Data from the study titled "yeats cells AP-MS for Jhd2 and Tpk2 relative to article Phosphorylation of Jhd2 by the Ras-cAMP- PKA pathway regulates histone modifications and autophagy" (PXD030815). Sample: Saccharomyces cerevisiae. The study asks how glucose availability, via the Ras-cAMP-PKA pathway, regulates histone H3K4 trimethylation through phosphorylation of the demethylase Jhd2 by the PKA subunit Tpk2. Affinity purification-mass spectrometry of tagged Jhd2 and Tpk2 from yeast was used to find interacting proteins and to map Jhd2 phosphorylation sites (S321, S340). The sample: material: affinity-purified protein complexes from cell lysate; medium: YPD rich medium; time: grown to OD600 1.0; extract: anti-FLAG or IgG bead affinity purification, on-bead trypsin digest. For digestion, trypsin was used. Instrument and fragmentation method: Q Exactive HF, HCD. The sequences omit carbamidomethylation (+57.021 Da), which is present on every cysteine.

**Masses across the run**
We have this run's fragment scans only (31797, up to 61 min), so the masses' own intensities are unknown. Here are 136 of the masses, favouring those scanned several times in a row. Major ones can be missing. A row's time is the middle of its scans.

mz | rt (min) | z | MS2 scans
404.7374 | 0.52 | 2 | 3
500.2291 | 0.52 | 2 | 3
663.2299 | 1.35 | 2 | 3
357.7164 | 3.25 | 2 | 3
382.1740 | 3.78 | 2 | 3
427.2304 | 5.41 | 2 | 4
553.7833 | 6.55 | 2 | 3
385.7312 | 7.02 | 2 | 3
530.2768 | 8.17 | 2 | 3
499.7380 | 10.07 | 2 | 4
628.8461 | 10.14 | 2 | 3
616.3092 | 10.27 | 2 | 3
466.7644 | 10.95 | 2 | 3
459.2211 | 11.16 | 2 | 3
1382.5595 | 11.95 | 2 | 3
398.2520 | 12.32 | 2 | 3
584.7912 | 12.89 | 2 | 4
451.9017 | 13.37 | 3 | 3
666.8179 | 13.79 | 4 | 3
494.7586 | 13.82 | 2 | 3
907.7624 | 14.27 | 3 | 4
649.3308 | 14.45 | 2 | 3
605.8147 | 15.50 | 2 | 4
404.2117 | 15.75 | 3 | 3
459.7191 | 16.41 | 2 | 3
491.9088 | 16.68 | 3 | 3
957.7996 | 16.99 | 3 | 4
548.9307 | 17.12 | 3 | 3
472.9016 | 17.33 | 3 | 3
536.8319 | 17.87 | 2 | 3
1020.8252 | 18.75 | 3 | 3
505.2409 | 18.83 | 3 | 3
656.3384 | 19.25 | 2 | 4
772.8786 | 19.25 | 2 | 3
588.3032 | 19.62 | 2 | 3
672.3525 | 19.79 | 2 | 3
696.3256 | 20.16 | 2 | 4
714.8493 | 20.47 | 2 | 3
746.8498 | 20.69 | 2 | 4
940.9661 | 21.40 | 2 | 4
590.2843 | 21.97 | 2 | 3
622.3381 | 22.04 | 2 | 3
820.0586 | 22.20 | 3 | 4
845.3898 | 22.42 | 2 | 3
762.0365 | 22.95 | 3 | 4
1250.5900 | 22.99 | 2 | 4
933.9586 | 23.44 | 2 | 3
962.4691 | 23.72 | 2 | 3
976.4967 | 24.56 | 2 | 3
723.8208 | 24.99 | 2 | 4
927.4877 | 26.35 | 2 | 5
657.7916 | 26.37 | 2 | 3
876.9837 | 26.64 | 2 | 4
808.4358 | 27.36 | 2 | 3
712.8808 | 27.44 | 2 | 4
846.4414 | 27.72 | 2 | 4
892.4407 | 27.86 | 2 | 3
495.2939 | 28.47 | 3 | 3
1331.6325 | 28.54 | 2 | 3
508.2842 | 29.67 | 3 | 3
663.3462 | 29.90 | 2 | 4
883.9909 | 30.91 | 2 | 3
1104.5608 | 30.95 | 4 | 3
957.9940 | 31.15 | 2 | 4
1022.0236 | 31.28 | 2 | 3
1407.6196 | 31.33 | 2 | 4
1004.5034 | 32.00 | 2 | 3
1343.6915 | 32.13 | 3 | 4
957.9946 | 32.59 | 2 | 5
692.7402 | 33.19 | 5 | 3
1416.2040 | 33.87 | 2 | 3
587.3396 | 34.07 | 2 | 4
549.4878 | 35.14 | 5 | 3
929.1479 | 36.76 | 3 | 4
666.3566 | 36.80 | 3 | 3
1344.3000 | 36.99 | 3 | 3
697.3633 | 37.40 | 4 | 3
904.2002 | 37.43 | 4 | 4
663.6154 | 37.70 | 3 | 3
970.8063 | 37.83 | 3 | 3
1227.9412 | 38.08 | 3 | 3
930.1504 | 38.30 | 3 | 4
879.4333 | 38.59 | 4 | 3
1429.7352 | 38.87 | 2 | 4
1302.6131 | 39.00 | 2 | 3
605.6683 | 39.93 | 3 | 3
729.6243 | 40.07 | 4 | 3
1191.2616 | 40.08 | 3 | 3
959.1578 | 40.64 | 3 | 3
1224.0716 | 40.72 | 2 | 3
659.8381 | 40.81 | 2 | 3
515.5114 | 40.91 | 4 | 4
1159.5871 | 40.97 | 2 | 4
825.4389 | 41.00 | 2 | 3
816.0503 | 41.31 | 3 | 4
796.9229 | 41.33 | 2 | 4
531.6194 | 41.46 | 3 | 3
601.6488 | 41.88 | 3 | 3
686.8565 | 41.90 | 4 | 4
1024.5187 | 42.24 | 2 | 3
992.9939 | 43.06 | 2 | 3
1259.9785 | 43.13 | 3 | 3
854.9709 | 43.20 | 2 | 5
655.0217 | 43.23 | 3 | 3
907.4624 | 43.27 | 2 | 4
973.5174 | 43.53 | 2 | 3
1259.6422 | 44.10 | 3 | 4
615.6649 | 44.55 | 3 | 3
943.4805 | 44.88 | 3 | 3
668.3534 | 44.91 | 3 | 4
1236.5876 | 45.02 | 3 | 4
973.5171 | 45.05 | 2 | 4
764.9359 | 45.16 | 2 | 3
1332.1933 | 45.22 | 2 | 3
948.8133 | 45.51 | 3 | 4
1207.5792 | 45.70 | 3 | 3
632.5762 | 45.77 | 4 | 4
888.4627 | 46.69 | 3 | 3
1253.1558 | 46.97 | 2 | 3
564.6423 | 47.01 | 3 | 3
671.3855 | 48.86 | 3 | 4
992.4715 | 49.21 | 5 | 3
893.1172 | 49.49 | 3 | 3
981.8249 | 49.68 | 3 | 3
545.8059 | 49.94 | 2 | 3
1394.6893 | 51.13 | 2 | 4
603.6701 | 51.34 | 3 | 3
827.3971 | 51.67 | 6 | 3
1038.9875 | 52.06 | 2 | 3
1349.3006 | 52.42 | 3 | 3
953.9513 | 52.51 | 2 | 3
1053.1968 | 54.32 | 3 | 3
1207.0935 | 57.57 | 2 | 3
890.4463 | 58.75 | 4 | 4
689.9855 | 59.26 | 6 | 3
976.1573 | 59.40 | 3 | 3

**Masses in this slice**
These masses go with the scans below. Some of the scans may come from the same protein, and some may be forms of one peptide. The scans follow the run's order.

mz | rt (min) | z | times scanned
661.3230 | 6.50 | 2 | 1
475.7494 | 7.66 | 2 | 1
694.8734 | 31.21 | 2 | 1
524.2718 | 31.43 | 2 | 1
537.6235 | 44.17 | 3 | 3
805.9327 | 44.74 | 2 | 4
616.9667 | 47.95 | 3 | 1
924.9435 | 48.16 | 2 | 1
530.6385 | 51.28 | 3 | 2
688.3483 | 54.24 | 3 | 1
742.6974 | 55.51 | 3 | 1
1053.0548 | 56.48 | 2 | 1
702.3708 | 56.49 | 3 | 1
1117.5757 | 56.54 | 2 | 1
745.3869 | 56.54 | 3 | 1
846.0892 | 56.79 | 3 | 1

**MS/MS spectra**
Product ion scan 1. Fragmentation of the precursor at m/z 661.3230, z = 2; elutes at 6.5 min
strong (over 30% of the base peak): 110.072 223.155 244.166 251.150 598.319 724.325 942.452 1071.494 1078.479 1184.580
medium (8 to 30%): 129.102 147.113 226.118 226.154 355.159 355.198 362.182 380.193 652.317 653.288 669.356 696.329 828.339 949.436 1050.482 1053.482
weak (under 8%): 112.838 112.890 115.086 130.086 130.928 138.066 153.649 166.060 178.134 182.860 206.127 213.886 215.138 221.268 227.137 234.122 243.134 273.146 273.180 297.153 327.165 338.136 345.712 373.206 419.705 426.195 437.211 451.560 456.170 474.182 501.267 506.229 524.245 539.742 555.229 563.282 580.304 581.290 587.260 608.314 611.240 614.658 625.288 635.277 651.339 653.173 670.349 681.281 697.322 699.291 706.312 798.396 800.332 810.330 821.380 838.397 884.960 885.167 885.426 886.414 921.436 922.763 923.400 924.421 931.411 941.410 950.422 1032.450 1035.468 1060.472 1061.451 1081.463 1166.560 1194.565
Matches: {"HLEGSEAPQEPK": "99%"}
Annotation: y10+ 1071.494, b2+ 251.150, imm. H 110.072, a2+ 223.155, y2+ 244.166, b7+ 724.325, y5+ 598.319, y9+ 942.452, b10+ 1078.479, y11+ 1184.580, int PQE 355.159, b3-H2O+ 362.182, y6+ 669.356, y10-H2O+ 1053.482, b9+ 949.436, y2-H2O+ 226.154, b6+ 653.288, y1-H2O+ 129.102, y3-H2O+ 355.198, prec-H2O++ 652.317, b3+ 380.193, int PQ 226.118, y1+ 147.113, a10+ 1050.482, a7+ 696.329, b7-H2O+ 706.312, b10-H2O+ 1060.472, y8+ 885.426, y7+ 798.396, b6-H2O+ 635.277, b5+ 524.245, int EAPQ 426.195, b4+ 437.211, y3+ 373.206, y5-H2O+ 580.304, int LE 243.134, int LE-CO 215.138, a9+ 921.436, b10-NH3+ 1061.451, b8+ 821.380, y1-NH3+ 130.086, b10++ 539.742, y5-NH3+ 581.290, int APQ 297.153, y11-H2O+ 1166.560, y2-NH3+ 227.137, y4+ 501.267, y6-H2O+ 651.339

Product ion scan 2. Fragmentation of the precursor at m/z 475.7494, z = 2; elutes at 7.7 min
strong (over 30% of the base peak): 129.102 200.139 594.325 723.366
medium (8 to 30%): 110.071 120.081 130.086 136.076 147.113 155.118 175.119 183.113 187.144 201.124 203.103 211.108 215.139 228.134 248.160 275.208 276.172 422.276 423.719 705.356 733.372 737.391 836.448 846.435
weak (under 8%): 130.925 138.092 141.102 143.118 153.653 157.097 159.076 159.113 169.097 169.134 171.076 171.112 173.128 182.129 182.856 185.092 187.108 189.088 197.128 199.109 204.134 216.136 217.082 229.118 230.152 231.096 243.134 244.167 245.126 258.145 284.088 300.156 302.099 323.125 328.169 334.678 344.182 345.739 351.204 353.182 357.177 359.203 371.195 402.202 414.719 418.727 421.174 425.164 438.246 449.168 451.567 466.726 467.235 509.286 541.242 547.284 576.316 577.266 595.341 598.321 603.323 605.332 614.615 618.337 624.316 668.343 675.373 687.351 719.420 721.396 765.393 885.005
Matches: {"NLEGDFKK": "99%"}
Annotation: a2+ 200.139, y6+ 723.366, y1-H2O+ 129.102, y5+ 594.325, y6-H2O+ 705.356, y1+ 147.113, b2+ 228.134, imm. F 120.081, y3+ 422.276, y1-NH3+ 130.086, int FK 276.172, y2+ 275.208, int LE-CO 215.139, y7+ 836.448, b2-NH3+ 211.108, y6-H2O++ 353.182, int EGD 302.099, b3+ 357.177, y7++ 418.727, prec-NH3++ 467.235, int EGD-H2O 284.088, int LE 243.134, int LEG 300.156, y5-H2O+ 576.316, int EGDF 449.168

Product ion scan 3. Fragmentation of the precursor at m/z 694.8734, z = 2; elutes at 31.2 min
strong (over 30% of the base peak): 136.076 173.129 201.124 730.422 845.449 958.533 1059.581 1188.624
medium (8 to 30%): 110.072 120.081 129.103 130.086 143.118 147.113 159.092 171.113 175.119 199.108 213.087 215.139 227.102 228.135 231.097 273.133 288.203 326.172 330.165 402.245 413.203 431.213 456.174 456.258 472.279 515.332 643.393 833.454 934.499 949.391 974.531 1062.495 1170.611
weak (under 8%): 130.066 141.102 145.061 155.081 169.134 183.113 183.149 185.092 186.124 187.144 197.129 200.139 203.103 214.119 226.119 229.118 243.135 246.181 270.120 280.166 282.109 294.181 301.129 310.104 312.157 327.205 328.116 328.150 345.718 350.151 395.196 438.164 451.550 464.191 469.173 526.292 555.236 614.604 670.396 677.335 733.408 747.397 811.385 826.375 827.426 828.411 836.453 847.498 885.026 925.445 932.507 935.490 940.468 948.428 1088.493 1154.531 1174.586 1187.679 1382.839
Matches: {"SLETLDSQLNLR": "99%"}
Annotation: a2+ 173.129, y7+ 845.449, y9+ 1059.581, b2+ 201.124, y6+ 730.422, y8+ 958.533, y10+ 1188.624, y1+ 175.119, b3+ 330.165, y4+ 515.332, b4-H2O+ 413.203, y3+ 402.245, int ET-H2O 213.087, y10-H2O+ 1170.611, y5+ 643.393, b4+ 431.213, int LN 228.135, y2+ 288.203, int ET 231.097, int TL 215.139, b2-H2O+ 183.113, int TL-CO 187.144, int LN-CO 200.139, int TL-H2O 197.129, b5-H2O+ 526.292, int LE 243.135, int ET-CO 203.103, int LD 229.118, b3-H2O+ 312.157

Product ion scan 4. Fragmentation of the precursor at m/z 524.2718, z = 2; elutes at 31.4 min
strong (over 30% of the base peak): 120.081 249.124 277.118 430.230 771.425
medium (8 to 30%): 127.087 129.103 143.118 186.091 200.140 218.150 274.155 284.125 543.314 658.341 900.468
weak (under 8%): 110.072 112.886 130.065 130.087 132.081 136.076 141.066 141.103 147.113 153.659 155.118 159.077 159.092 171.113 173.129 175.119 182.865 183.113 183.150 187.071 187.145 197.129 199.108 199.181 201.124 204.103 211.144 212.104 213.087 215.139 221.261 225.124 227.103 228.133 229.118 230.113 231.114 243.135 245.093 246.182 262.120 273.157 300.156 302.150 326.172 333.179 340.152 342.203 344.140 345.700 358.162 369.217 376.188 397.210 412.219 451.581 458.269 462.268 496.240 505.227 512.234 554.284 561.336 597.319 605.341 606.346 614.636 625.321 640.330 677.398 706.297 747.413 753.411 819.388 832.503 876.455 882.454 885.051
Matches: {"FEIDLPDAK": "99%"}
Annotation: imm. F 120.081, a2+ 249.124, y4+ 430.230, b2+ 277.118, y7+ 771.425, y5+ 543.314, y2+ 218.150, y6+ 658.341, int PDA 284.125, y2-H2O+ 200.140, y8+ 900.468, y1-H2O+ 129.103, y1+ 147.113, int ID 229.118, int PD 213.087, y2-NH3+ 201.124, y4-H2O+ 412.219, int EI-CO 215.139, y8-H2O+ 882.454, y3+ 333.179, y1-NH3+ 130.087, int IDL 342.203, b4+ 505.227, int LPDA 397.210, int EID 358.162, int DLP 326.172, int LP-CO 183.150, int EID-H2O 340.152, int DA-CO 159.077, int EI 243.135, int DA 187.071, y6-H2O+ 640.330, int LP 211.144, y7-H2O+ 753.411, int EI-H2O 225.124

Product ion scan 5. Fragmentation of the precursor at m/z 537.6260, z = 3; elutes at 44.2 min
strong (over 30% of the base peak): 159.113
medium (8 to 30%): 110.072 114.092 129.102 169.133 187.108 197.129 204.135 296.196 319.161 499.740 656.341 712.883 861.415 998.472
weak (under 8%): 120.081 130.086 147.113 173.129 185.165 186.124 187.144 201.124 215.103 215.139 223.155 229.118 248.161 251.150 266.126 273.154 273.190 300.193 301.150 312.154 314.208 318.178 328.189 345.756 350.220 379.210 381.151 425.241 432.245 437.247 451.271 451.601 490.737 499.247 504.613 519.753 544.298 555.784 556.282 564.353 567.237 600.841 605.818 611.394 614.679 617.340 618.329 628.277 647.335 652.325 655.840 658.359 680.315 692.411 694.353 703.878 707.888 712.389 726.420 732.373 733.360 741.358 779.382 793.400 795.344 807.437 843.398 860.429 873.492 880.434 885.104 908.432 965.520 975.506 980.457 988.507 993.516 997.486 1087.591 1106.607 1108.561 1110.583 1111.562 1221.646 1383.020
Matches: {"VPVDLVDFDHLITK": "90%"}
Annotation: b3+ 296.196, a2+ 169.133, b2+ 197.129, y1-H2O+ 129.102, imm. H 110.072, y8+ 988.507, y1+ 147.113, y9+ 1087.591, y1-NH3+ 130.086, y11++ 658.359, y13+++ 504.613, y2+ 248.161, y7+ 873.492, y5+ 611.394, y9++ 544.298, y12++ 707.888, y6+ 726.420, y7++ 437.247, y10++ 600.841, imm. F 120.081

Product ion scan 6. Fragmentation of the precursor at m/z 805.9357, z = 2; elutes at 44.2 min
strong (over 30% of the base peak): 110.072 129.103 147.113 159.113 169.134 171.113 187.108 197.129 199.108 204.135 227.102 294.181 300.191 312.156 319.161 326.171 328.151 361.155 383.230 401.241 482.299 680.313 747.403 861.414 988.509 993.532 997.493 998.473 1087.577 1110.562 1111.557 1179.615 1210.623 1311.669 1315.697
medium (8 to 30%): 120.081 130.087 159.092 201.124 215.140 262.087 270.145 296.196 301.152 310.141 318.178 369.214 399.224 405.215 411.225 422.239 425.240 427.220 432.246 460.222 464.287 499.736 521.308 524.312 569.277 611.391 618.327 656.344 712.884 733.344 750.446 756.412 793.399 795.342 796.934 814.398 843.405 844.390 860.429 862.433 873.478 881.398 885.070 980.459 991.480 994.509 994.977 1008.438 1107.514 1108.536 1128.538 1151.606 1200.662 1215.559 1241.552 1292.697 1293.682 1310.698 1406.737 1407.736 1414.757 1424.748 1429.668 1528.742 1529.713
The same neutral mass as scan 5, at another charge and at about the same time. Shared peaks include that scan's b2+, b3+, y1+, y5+, y7+, y8+ and y9+.
Matches: {"VPVDLVDFDHLITK": "90%"}
Annotation: y13-H2O++ 747.403, a4+ 383.230, y1-H2O+ 129.103, y1+ 147.113, b2+ 197.129, y8+ 988.509, y11+ 1315.697, int PVD 312.156, imm. H 110.072, y9+ 1087.577, a2+ 169.134, y1-NH3+ 130.087, y13++ 756.412, int PVDL 425.240, imm. F 120.081, b3+ 296.196, b4+ 411.225, y12+ 1414.757, b5+ 524.312, y5+ 611.391, y10+ 1200.662, prec-H2O++ 796.934, y7+ 873.478, b10++ 569.277

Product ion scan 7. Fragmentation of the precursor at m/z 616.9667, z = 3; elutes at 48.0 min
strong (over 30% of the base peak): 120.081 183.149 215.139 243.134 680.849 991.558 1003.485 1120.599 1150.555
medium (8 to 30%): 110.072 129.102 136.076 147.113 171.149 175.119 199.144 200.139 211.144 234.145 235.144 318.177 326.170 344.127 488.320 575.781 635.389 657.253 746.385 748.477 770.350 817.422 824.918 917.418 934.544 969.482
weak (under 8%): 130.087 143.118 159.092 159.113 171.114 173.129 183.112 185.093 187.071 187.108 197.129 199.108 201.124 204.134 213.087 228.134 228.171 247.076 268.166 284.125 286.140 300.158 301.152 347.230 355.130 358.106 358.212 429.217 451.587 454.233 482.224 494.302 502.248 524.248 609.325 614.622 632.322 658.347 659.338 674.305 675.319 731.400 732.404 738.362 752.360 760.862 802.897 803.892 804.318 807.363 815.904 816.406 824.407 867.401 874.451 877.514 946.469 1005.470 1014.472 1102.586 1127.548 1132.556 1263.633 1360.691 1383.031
Matches: {"LEMDPIFGEAHDFLSK": "99%"}
Annotation: a2+ 215.139, b2+ 243.134, y10+ 1150.555, y9+ 1003.485, int PI-CO 183.149, imm. F 120.081, y12++ 680.849, y1-H2O+ 129.102, y10++ 575.781, int PI 211.144, y7+ 817.422, y1+ 147.113, y2+ 234.145, y6+ 746.385, imm. H 110.072, int MDP 344.127, int DPI 326.170, y5+ 609.325, int LS 201.124, y11+ 1263.633, y1-NH3+ 130.087, y8+ 946.469, y12+ 1360.691, y4+ 494.302, int MD 247.076, int DP 213.087, y13++ 738.362, int PIF 358.212, int DP-CO 185.093, y11++ 632.322, int LS-CO 173.129, y9++ 502.248, int GE 187.071, int LS-H2O 183.112, y3+ 347.230

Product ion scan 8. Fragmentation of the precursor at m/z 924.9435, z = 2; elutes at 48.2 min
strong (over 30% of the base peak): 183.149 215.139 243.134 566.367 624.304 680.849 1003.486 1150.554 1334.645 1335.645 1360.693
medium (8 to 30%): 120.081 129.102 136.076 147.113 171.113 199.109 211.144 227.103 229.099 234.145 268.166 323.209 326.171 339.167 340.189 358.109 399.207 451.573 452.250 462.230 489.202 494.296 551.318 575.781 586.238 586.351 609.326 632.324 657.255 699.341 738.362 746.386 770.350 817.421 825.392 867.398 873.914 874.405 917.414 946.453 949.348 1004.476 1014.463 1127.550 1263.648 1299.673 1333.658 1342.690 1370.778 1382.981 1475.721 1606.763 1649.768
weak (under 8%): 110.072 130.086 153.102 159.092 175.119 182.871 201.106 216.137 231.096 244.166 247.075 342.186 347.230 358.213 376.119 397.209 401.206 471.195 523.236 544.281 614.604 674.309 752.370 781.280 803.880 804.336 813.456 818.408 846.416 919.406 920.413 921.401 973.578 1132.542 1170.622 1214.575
Same neutral mass as scan 7, in a different charge state and at about the same time. The peaks in common include scan 7's y9+, y10+, y10++, y11+, y11++, y12+, y12++ and y13++.
Matches: {"LEMDPIFGEAHDFLSK": "99%"}
Annotation: y10+ 1150.554, b2+ 243.134, y12+ 1360.693, y9+ 1003.486, y12++ 680.849, a2+ 215.139, int PI-CO 183.149, y2+ 234.145, b4+ 489.202, y7+ 817.421, y6+ 746.386, int PI 211.144, y10++ 575.781, y13+ 1475.721, y4+ 494.296, imm. F 120.081, y1-H2O+ 129.102, y11+ 1263.648, y1+ 147.113, b9-H2O+ 1014.463, y5+ 609.326, y14+ 1606.763, int DPI 326.171, int EMD-H2O 358.109, y13++ 738.362, b6+ 699.341, y12-H2O+ 1342.690, y11++ 632.324, a7+ 818.408, int PIF 358.213, b4-H2O+ 471.195, y10-H2O+ 1132.542, y1-NH3+ 130.086, b7+ 846.416, y3+ 347.230, int EMD 376.119, y2-H2O+ 216.137, int PIFGE 544.281, y14++ 803.880, int MD 247.075, imm. H 110.072

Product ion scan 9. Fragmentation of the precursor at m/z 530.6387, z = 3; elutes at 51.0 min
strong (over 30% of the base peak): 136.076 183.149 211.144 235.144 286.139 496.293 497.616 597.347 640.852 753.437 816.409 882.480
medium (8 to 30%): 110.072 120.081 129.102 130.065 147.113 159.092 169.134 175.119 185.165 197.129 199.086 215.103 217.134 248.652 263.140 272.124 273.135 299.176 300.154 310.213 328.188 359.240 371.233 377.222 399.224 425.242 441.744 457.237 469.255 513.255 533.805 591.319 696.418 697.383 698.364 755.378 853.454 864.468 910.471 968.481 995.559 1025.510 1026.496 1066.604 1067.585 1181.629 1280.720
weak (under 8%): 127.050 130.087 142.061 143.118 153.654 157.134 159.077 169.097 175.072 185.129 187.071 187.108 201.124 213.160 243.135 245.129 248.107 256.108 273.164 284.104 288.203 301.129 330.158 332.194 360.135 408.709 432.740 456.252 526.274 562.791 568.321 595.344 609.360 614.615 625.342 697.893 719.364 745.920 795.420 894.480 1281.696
Matches: {"VPIVDAIEGVTHALR": "99%"}
Annotation: y8+ 882.480, y7+ 753.437, int PI-CO 183.149, y5+ 597.347, y12++ 640.852, int PI 211.144, int VDA 286.139, y4+ 496.293, y14+++ 497.616, y11++ 591.319, b2+ 197.129, y11+ 1181.629, y9+ 995.559, a2+ 169.134, b3+ 310.213, y3+ 359.240, imm. H 110.072, int IVDA 399.224, y1+ 175.119, int IV-CO 185.165, y10+ 1066.604, int VD 215.103, y10++ 533.805, y8++ 441.744, y7++ 377.222, int DAI 300.154, y6+ 696.418, int PIVD 425.242, y5++ 299.176, y4++ 248.652, y8-H2O+ 864.468, int IVD 328.188, int PIVDAI 609.360, int AI-CO 157.134, int IV 213.160, int DA 187.071, int DA-CO 159.077, b6+ 595.344, y2+ 288.203, y14++ 745.920, y8-H2O++ 432.740, int AI 185.129, int VD-CO 187.108, int IE 243.135, int VT 201.124

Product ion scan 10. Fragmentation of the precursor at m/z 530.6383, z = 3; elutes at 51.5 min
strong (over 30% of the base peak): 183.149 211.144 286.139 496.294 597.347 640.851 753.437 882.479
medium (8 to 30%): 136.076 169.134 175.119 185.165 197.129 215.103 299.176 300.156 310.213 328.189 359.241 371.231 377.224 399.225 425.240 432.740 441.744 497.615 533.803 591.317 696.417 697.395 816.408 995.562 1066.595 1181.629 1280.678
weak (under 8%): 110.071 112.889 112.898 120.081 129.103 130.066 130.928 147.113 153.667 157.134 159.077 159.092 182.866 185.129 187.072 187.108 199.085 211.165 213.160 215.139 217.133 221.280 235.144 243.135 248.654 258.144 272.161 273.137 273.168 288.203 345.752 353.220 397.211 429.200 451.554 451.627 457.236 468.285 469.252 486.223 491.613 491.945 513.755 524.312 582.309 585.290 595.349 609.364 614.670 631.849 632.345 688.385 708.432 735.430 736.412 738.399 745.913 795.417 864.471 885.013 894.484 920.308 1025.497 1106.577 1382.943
Same precursor as scan 9. Shared peaks include scan 9's y9+, y10+, y10++, y11+, y11++, y12++, y14++ and y14+++.
Matches: {"VPIVDAIEGVTHALR": "99%"}
Annotation: y8+ 882.479, y7+ 753.437, int PI-CO 183.149, y12++ 640.851, y5+ 597.347, int PI 211.144, int VDA 286.139, y4+ 496.294, y14+++ 497.615, y11+ 1181.629, y11++ 591.317, b2+ 197.129, y9+ 995.562, a2+ 169.134, y3+ 359.241, b3+ 310.213, y13++ 697.395, y10++ 533.803, int IV-CO 185.165, y7++ 377.224, int IVDA 399.225, y5++ 299.176, int VD 215.103, y10+ 1066.595, y8++ 441.744, y1+ 175.119, int DAI 300.156, y6+ 696.417, int PIVD 425.240, y8-H2O++ 432.740, y12+ 1280.678, int IVD 328.189, y8-H2O+ 864.471, int IV 213.160, b6+ 595.349, int DA 187.072, y2+ 288.203, y4++ 248.654, imm. H 110.071, int AI-CO 157.134, int AI 185.129, int PIVDAI 609.364, y12-NH3++ 632.345, b9+ 894.484, int IE 243.135, y12-H2O++ 631.849, int DAIE 429.200, int VD-CO 187.108, y14++ 745.913, int DA-CO 159.077, int IE-CO 215.139, y7-NH3+ 736.412, y11-H2O++ 582.309, b7+ 708.432, b5+ 524.312, y7-H2O+ 735.430, y13-H2O++ 688.385, int GVT 258.144

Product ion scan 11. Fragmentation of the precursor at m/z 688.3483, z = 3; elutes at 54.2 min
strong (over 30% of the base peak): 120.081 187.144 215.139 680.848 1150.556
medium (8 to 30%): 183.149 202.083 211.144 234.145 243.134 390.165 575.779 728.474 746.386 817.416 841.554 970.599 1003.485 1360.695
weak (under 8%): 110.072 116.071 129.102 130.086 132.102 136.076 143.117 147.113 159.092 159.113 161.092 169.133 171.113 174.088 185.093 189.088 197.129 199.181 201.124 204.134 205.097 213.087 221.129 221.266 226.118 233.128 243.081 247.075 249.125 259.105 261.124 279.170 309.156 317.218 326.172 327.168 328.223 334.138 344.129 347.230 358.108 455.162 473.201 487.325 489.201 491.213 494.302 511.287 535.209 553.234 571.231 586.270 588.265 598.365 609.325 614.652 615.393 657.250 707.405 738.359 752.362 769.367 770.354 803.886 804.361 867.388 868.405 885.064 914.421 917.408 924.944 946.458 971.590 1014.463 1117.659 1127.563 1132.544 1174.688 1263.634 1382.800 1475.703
Compared with scan 7, the neutral mass is about 214.14 Da heavier. The peaks in common include scan 7's y8+, y9+, y10+, y10++, y11+, y12+, y12++ and y13++.
Matches: {"TLLEMDPIFGEAHDFLSK": "90%"}
Annotation: a2+ 187.144, b2+ 215.139, imm. F 120.081, y10+ 1150.556, y12++ 680.848, y9+ 1003.485, int LE 243.134, y12+ 1360.695, int PI-CO 183.149, y2+ 234.145, int PI 211.144, y7+ 817.416, y6+ 746.386, y10++ 575.779, y1+ 147.113, y1-H2O+ 129.102, int DPI 326.172, int LEMD 489.201, y5+ 609.325, y13++ 738.359, y11+ 1263.634, y4+ 494.302, y8+ 946.458, b3+ 328.223, y1-NH3+ 130.086, y14++ 803.886, int LS 201.124, int FGE 334.138, b2-H2O+ 197.129, int MDP 344.129, int DP 213.087, y15++ 868.405, y16++ 924.944, y13+ 1475.703, int DP-CO 185.093, y10-H2O+ 1132.544, int FG 205.097, imm. H 110.072, int MD 247.075, y3+ 347.230

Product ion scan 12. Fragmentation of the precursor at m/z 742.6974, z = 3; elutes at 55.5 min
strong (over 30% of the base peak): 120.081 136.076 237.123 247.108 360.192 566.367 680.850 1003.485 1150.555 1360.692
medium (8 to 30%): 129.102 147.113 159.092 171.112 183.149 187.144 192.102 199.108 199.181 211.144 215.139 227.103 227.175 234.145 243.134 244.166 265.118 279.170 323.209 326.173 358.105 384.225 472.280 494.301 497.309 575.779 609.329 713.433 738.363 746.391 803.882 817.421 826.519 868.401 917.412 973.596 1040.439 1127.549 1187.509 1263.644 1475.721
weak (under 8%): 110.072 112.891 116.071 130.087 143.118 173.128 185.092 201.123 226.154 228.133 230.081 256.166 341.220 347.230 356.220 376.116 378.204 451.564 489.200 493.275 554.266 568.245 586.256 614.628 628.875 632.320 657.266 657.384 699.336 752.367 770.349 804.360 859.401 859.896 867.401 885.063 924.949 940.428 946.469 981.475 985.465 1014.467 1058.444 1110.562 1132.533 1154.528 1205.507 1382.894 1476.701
Against scan 11, this peptide measures about 163.05 Da heavier. The peaks in common include scan 11's y11+, y12+, y12++, y13+, y13++, y14++, y15++ and y16++.
Matches: {"YTLLEMDPIFGEAHDFLSK": "99%"}
Annotation: imm. F 120.081, y10+ 1150.555, imm. Y 136.076, y9+ 1003.485, y12++ 680.850, y12+ 1360.692, b2-H2O+ 247.108, b3-H2O+ 360.192, a2+ 237.123, b2+ 265.118, int PI-CO 183.149, int TL 215.139, int LL-CO 199.181, int LE 243.134, y2+ 234.145, y10++ 575.779, y1-H2O+ 129.102, y7+ 817.421, int PI 211.144, y1+ 147.113, y6+ 746.391, int LL 227.175, y13++ 738.363, int TL-CO 187.144, y13+ 1475.721, y4+ 494.301, int DPI 326.173, y5+ 609.329, y15++ 868.401, int EMD-H2O 358.105, y11+ 1263.644, y14++ 803.882, b3+ 378.204, y1-NH3+ 130.087, int LS 201.123, int LLE 356.220, y8+ 946.469, y16++ 924.949, int LEMD 489.200, imm. H 110.072, y15-NH3++ 859.896, int LS-CO 173.128, y10-H2O+ 1132.533, y9-H2O+ 985.465, y15-H2O++ 859.401, y11++ 632.320, b16++ 940.428, y3+ 347.230, int EMD 376.116

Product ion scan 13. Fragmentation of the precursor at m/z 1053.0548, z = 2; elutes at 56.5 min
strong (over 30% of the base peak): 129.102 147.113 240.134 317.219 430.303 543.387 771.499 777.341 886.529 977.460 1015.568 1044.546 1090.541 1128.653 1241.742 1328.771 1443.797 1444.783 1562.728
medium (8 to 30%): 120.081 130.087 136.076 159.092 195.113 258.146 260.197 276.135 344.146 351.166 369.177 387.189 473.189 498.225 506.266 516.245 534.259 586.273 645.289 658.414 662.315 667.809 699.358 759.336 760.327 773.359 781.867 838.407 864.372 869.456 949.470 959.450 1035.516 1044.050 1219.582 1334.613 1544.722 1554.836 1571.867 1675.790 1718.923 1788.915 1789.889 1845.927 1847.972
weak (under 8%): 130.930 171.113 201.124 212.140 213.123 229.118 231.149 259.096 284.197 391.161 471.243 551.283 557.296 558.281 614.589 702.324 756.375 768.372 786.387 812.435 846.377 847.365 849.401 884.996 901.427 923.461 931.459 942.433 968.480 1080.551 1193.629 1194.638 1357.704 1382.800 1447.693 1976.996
Matches: {"KEEFQDSILEDLDLLGIK": "99%"}
Annotation: y10+ 1128.653, y3+ 317.219, y12+ 1328.771, b6+ 777.341, y1-H2O+ 129.102, y5+ 543.387, y13+ 1443.797, b8+ 977.460, y9+ 1015.568, y4+ 430.303, y1+ 147.113, prec-NH3++ 1044.546, b13+ 1562.728, y8+ 886.529, y7+ 771.499, b2-H2O+ 240.134, b9+ 1090.541, y11+ 1241.742, b3+ 387.189, b13++ 781.867, b5+ 662.315, y14+ 1571.867, b11+ 1334.613, prec-H2O++ 1044.050, b4+ 534.259, y15+ 1718.923, b10+ 1219.582, y1-NH3+ 130.087, y6+ 658.414, b3-H2O+ 369.177, y2+ 260.197, imm. F 120.081, b2+ 258.146, y16+ 1847.972, b7+ 864.372, b8-H2O+ 959.450, y14-NH3+ 1554.836, a8+ 949.470, b5-NH3+ 645.289, b11++ 667.809, b14++ 838.407, int EDLD 473.189, b16+ 1845.927, int DLD 344.146, b13-NH3++ 773.359, b4-H2O+ 516.245, int FQ 276.135, b13-H2O+ 1544.722, b6-H2O+ 759.336, int DL 229.118, b12+ 1447.693, y17+ 1976.996, int SI 201.124, int LLG 284.197, int FQD 391.161, b16++ 923.461, int LG 171.113, int ILED 471.243

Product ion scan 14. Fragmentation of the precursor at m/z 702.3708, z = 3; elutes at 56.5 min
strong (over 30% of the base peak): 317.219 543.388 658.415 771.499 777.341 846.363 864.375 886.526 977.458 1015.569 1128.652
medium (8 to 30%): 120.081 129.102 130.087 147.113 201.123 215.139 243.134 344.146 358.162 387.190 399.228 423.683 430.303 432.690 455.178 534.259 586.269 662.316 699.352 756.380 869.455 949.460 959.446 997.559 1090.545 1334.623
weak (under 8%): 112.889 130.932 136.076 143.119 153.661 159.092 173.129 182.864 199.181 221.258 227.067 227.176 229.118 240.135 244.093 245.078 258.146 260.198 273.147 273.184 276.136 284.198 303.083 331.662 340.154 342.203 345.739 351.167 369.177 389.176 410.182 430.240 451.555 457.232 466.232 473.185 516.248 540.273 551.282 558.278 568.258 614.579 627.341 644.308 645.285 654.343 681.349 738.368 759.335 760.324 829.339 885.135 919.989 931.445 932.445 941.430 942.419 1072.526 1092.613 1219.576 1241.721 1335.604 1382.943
The same neutral mass as scan 13, at another charge and at about the same time. Recurring here: that scan's y3+, y4+, y5+, y6+, y7+, y8+, y9+ and y10+.
Matches: {"KEEFQDSILEDLDLLGIK": "99%"}
Annotation: b8+ 977.458, y9+ 1015.569, y8+ 886.526, b7+ 864.375, y10+ 1128.652, y6+ 658.415, b7-H2O+ 846.363, y3+ 317.219, y7+ 771.499, y5+ 543.388, b6+ 777.341, y4+ 430.303, b8-H2O+ 959.446, y1+ 147.113, int LE-CO 215.139, y9-H2O+ 997.559, int LE 243.134, int LED 358.162, b9+ 1090.545, y1-H2O+ 129.102, imm. F 120.081, b5+ 662.316, a8+ 949.460, y1-NH3+ 130.087, b4+ 534.259, int DLD 344.146, b7++ 432.690, int SI 201.123, b7-H2O++ 423.683, b3+ 387.190, b11+ 1334.623, int EDLD 473.185, int DL 229.118, int SI-CO 173.129, int ED-H2O 227.067, int LDL 342.203, b2-H2O+ 240.135, b5++ 331.662, b2+ 258.146, y2+ 260.198, int IL-CO 199.181, int DLDL 457.232, b6++ 389.176, b6-H2O+ 759.335, b3-H2O+ 369.177, b9-H2O+ 1072.526, int ED 245.078, int FQ 276.136, int LED-H2O 340.154, int IL 227.176, b10+ 1219.576, b5-NH3+ 645.285, int LLG 284.198, b5-H2O+ 644.308, b4-H2O+ 516.248, int QD 244.093

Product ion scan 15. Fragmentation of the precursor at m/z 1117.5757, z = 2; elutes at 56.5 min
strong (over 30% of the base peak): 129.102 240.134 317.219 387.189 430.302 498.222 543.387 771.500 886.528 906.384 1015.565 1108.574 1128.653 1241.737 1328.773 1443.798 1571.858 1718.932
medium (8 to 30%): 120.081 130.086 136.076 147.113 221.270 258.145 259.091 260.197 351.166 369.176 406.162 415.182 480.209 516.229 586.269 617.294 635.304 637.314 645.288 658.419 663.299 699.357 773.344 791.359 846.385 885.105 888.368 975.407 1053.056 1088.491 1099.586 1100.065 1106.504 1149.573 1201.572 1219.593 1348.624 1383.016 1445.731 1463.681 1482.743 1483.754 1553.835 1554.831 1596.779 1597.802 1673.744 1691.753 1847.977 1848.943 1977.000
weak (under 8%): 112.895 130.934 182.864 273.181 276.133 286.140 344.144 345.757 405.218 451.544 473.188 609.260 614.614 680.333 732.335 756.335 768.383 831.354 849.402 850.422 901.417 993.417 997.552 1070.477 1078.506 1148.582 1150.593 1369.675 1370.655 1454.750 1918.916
Against scan 13, the neutral mass is about 129.04 Da heavier. Shared peaks include that scan's y10+, y11+, y12+, y13+, y14+, y15+, y16+ and y17+. Shifted by that mass: scan 13's b2+ to 387.189 (b3+ here), b3+ to 516.229 (b4+ here), b4+ to 663.299 (b5+ here), b5+ to 791.359 (b6+ here), b6+ to 906.384 (b7+ here).
Matches: {"EKEEFQDSILEDLDLLGIK": "99%"}
Annotation: y10+ 1128.653, y13+ 1443.798, y3+ 317.219, y12+ 1328.773, prec-H2O++ 1108.574, y5+ 543.387, b2-H2O+ 240.134, y9+ 1015.565, y1-H2O+ 129.102, y4+ 430.302, b3+ 387.189, y14+ 1571.858, y7+ 771.500, y8+ 886.528, y15+ 1718.932, b4-H2O+ 498.222, b7+ 906.384, y11+ 1241.737, y1+ 147.113, b3-H2O+ 369.176, b5-H2O+ 645.288, b4+ 516.229, y14-NH3+ 1554.831, y6+ 658.419, b9+ 1106.504, b9-H2O+ 1088.491, b2+ 258.145, y16+ 1847.977, b14++ 846.385, b7-H2O+ 888.368, b10+ 1219.593, b5+ 663.299, b6+ 791.359, y2+ 260.197, b6-H2O+ 773.344, b14+ 1691.753, y17+ 1977.000, imm. F 120.081, int EE 259.091, a5+ 635.304, b11+ 1348.624, int EEF 406.162, b10-H2O+ 1201.572, y14-H2O+ 1553.835, y18++ 1053.056, b8-H2O+ 975.407, y1-NH3+ 130.086, b14-H2O+ 1673.744, b8+ 993.417, b12++ 732.335, y9-H2O+ 997.552, a9+ 1078.506, int FQ 276.133, int EDLD 473.188, int DLD 344.144

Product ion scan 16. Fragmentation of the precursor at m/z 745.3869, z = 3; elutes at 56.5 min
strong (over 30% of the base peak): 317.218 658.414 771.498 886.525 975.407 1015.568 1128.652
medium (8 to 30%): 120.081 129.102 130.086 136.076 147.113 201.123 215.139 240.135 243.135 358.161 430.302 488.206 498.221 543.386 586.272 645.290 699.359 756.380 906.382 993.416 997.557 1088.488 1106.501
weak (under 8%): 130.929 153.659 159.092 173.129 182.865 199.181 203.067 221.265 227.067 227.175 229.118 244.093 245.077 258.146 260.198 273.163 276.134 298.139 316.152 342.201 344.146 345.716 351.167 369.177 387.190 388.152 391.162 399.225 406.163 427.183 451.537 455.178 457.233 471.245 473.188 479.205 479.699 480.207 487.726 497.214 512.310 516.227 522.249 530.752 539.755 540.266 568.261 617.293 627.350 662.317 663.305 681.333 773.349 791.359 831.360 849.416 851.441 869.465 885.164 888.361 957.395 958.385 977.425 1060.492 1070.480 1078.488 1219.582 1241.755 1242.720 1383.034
The same neutral mass as scan 15, in a different charge state and at about the same time. The peaks in common include scan 15's y3+, y4+, y5+, y6+, y7+, y8+, y9+ and y10+.
Matches: {"EKEEFQDSILEDLDLLGIK": "99%"}
Annotation: y9+ 1015.568, y8+ 886.525, y10+ 1128.652, y6+ 658.414, y3+ 317.218, y7+ 771.498, b8-H2O+ 975.407, b9+ 1106.501, b8+ 993.416, imm. F 120.081, y4+ 430.302, y5+ 543.386, b9-H2O+ 1088.488, y1+ 147.113, int LE 243.135, y9-H2O+ 997.557, int LE-CO 215.139, y1-H2O+ 129.102, b2-H2O+ 240.135, b7+ 906.382, b4-H2O+ 498.221, int LED 358.161, b8-H2O++ 488.206, b5-H2O+ 645.290, int SI 201.123, y1-NH3+ 130.086, b4+ 516.227, int SI-CO 173.129, b6+ 791.359, b5+ 663.305, b6-H2O+ 773.349, int DLD 344.146, int DLLG 399.225, int DLDL 457.233, int DL 229.118, b3+ 387.190, int QD 244.093, int IL-CO 199.181, b3-H2O+ 369.177, int FQ 276.134, b8++ 497.214, int LDL 342.201, int FQD 391.162, b10+ 1219.582, int IL 227.175, int EDLD 473.188, int DSI-H2O 298.139, int ED-H2O 227.067, int ILED 471.245, int DS 203.067, y2+ 260.198, int ED 245.077, b2+ 258.146, int EEF-H2O 388.152, int EEF 406.163, int DSI 316.152

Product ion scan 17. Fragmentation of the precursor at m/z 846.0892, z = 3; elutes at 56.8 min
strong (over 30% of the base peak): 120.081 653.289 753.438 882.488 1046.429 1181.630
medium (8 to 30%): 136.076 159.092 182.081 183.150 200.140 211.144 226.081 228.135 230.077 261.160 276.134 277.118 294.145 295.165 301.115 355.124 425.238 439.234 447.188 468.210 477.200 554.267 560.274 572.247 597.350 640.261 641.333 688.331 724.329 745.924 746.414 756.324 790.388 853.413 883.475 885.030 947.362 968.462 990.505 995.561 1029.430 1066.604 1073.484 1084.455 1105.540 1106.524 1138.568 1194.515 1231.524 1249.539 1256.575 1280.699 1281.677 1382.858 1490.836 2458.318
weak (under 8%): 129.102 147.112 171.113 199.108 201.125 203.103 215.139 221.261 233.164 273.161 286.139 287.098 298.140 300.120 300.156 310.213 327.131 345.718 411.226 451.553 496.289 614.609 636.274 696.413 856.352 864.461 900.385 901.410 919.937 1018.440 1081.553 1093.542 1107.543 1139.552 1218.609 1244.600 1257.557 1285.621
Relative to scan 9, this peptide measures about 946.35 Da heavier. Recurring here: that scan's y5+, y6+, y7+, y8+, y9+, y10+, y11+ and y14++. Shifted by that mass: that scan's b3+ to 1256.575 (b10+ here).
Matches: {"YPTYDFCVPIVDAIEGVTHALR": "99%"}
Annotation: imm. F 120.081, y8+ 882.488, b8+ 1046.429, y7+ 753.438, y11+ 1181.630, int PIVD 425.238, y9+ 995.561, y14+ 1490.836, imm. Y 136.076, y12+ 1280.699, y10+ 1066.604, y5+ 597.350, b10+ 1256.575, b7+ 947.362, y20++ 1138.568, y14++ 745.924, int PTYD 477.200, b5+ 640.261, y6+ 696.413, int VDA 286.139, y8-H2O+ 864.461, a8+ 1018.440, int VPI 310.213, int DAI 300.156

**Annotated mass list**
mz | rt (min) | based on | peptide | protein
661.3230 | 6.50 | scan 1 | HLEGSEAPQEPK | GUS1
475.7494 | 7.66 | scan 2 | NLEGDFKK | GUS1
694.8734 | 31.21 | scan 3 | SLETLDSQLNLR | GUS1
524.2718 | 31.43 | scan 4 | FEIDLPDAK | GUS1
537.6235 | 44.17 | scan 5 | VPVDLVDFDHLITK | GUS1
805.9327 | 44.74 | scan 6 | VPVDLVDFDHLITK | GUS1
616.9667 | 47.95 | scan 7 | LEMDPIFGEAHDFLSK | GUS1
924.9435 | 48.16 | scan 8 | LEMDPIFGEAHDFLSK | GUS1
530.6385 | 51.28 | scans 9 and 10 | VPIVDAIEGVTHALR | GUS1
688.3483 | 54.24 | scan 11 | TLLEMDPIFGEAHDFLSK | GUS1
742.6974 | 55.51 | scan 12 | YTLLEMDPIFGEAHDFLSK | GUS1
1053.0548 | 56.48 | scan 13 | KEEFQDSILEDLDLLGIK | GUS1
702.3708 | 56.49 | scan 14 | KEEFQDSILEDLDLLGIK | GUS1
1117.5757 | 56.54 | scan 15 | EKEEFQDSILEDLDLLGIK | GUS1
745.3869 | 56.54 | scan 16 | EKEEFQDSILEDLDLLGIK | GUS1
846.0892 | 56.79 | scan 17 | YPTYDFCVPIVDAIEGVTHALR | GUS1

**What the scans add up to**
- Scans 1, 2, 3, 4, 5, 6, 7, 8, 9, 10, 11, 12, 13, 14, 15, 16 and 17: 12 peptides of Glutamate--tRNA ligase, cytoplasmic (GUS1, P46655). These scans cover residues 97-108, 150-168, 190-198, 248-266, 379-400, 522-533, 597-604 and 619-632 of its 708 residues.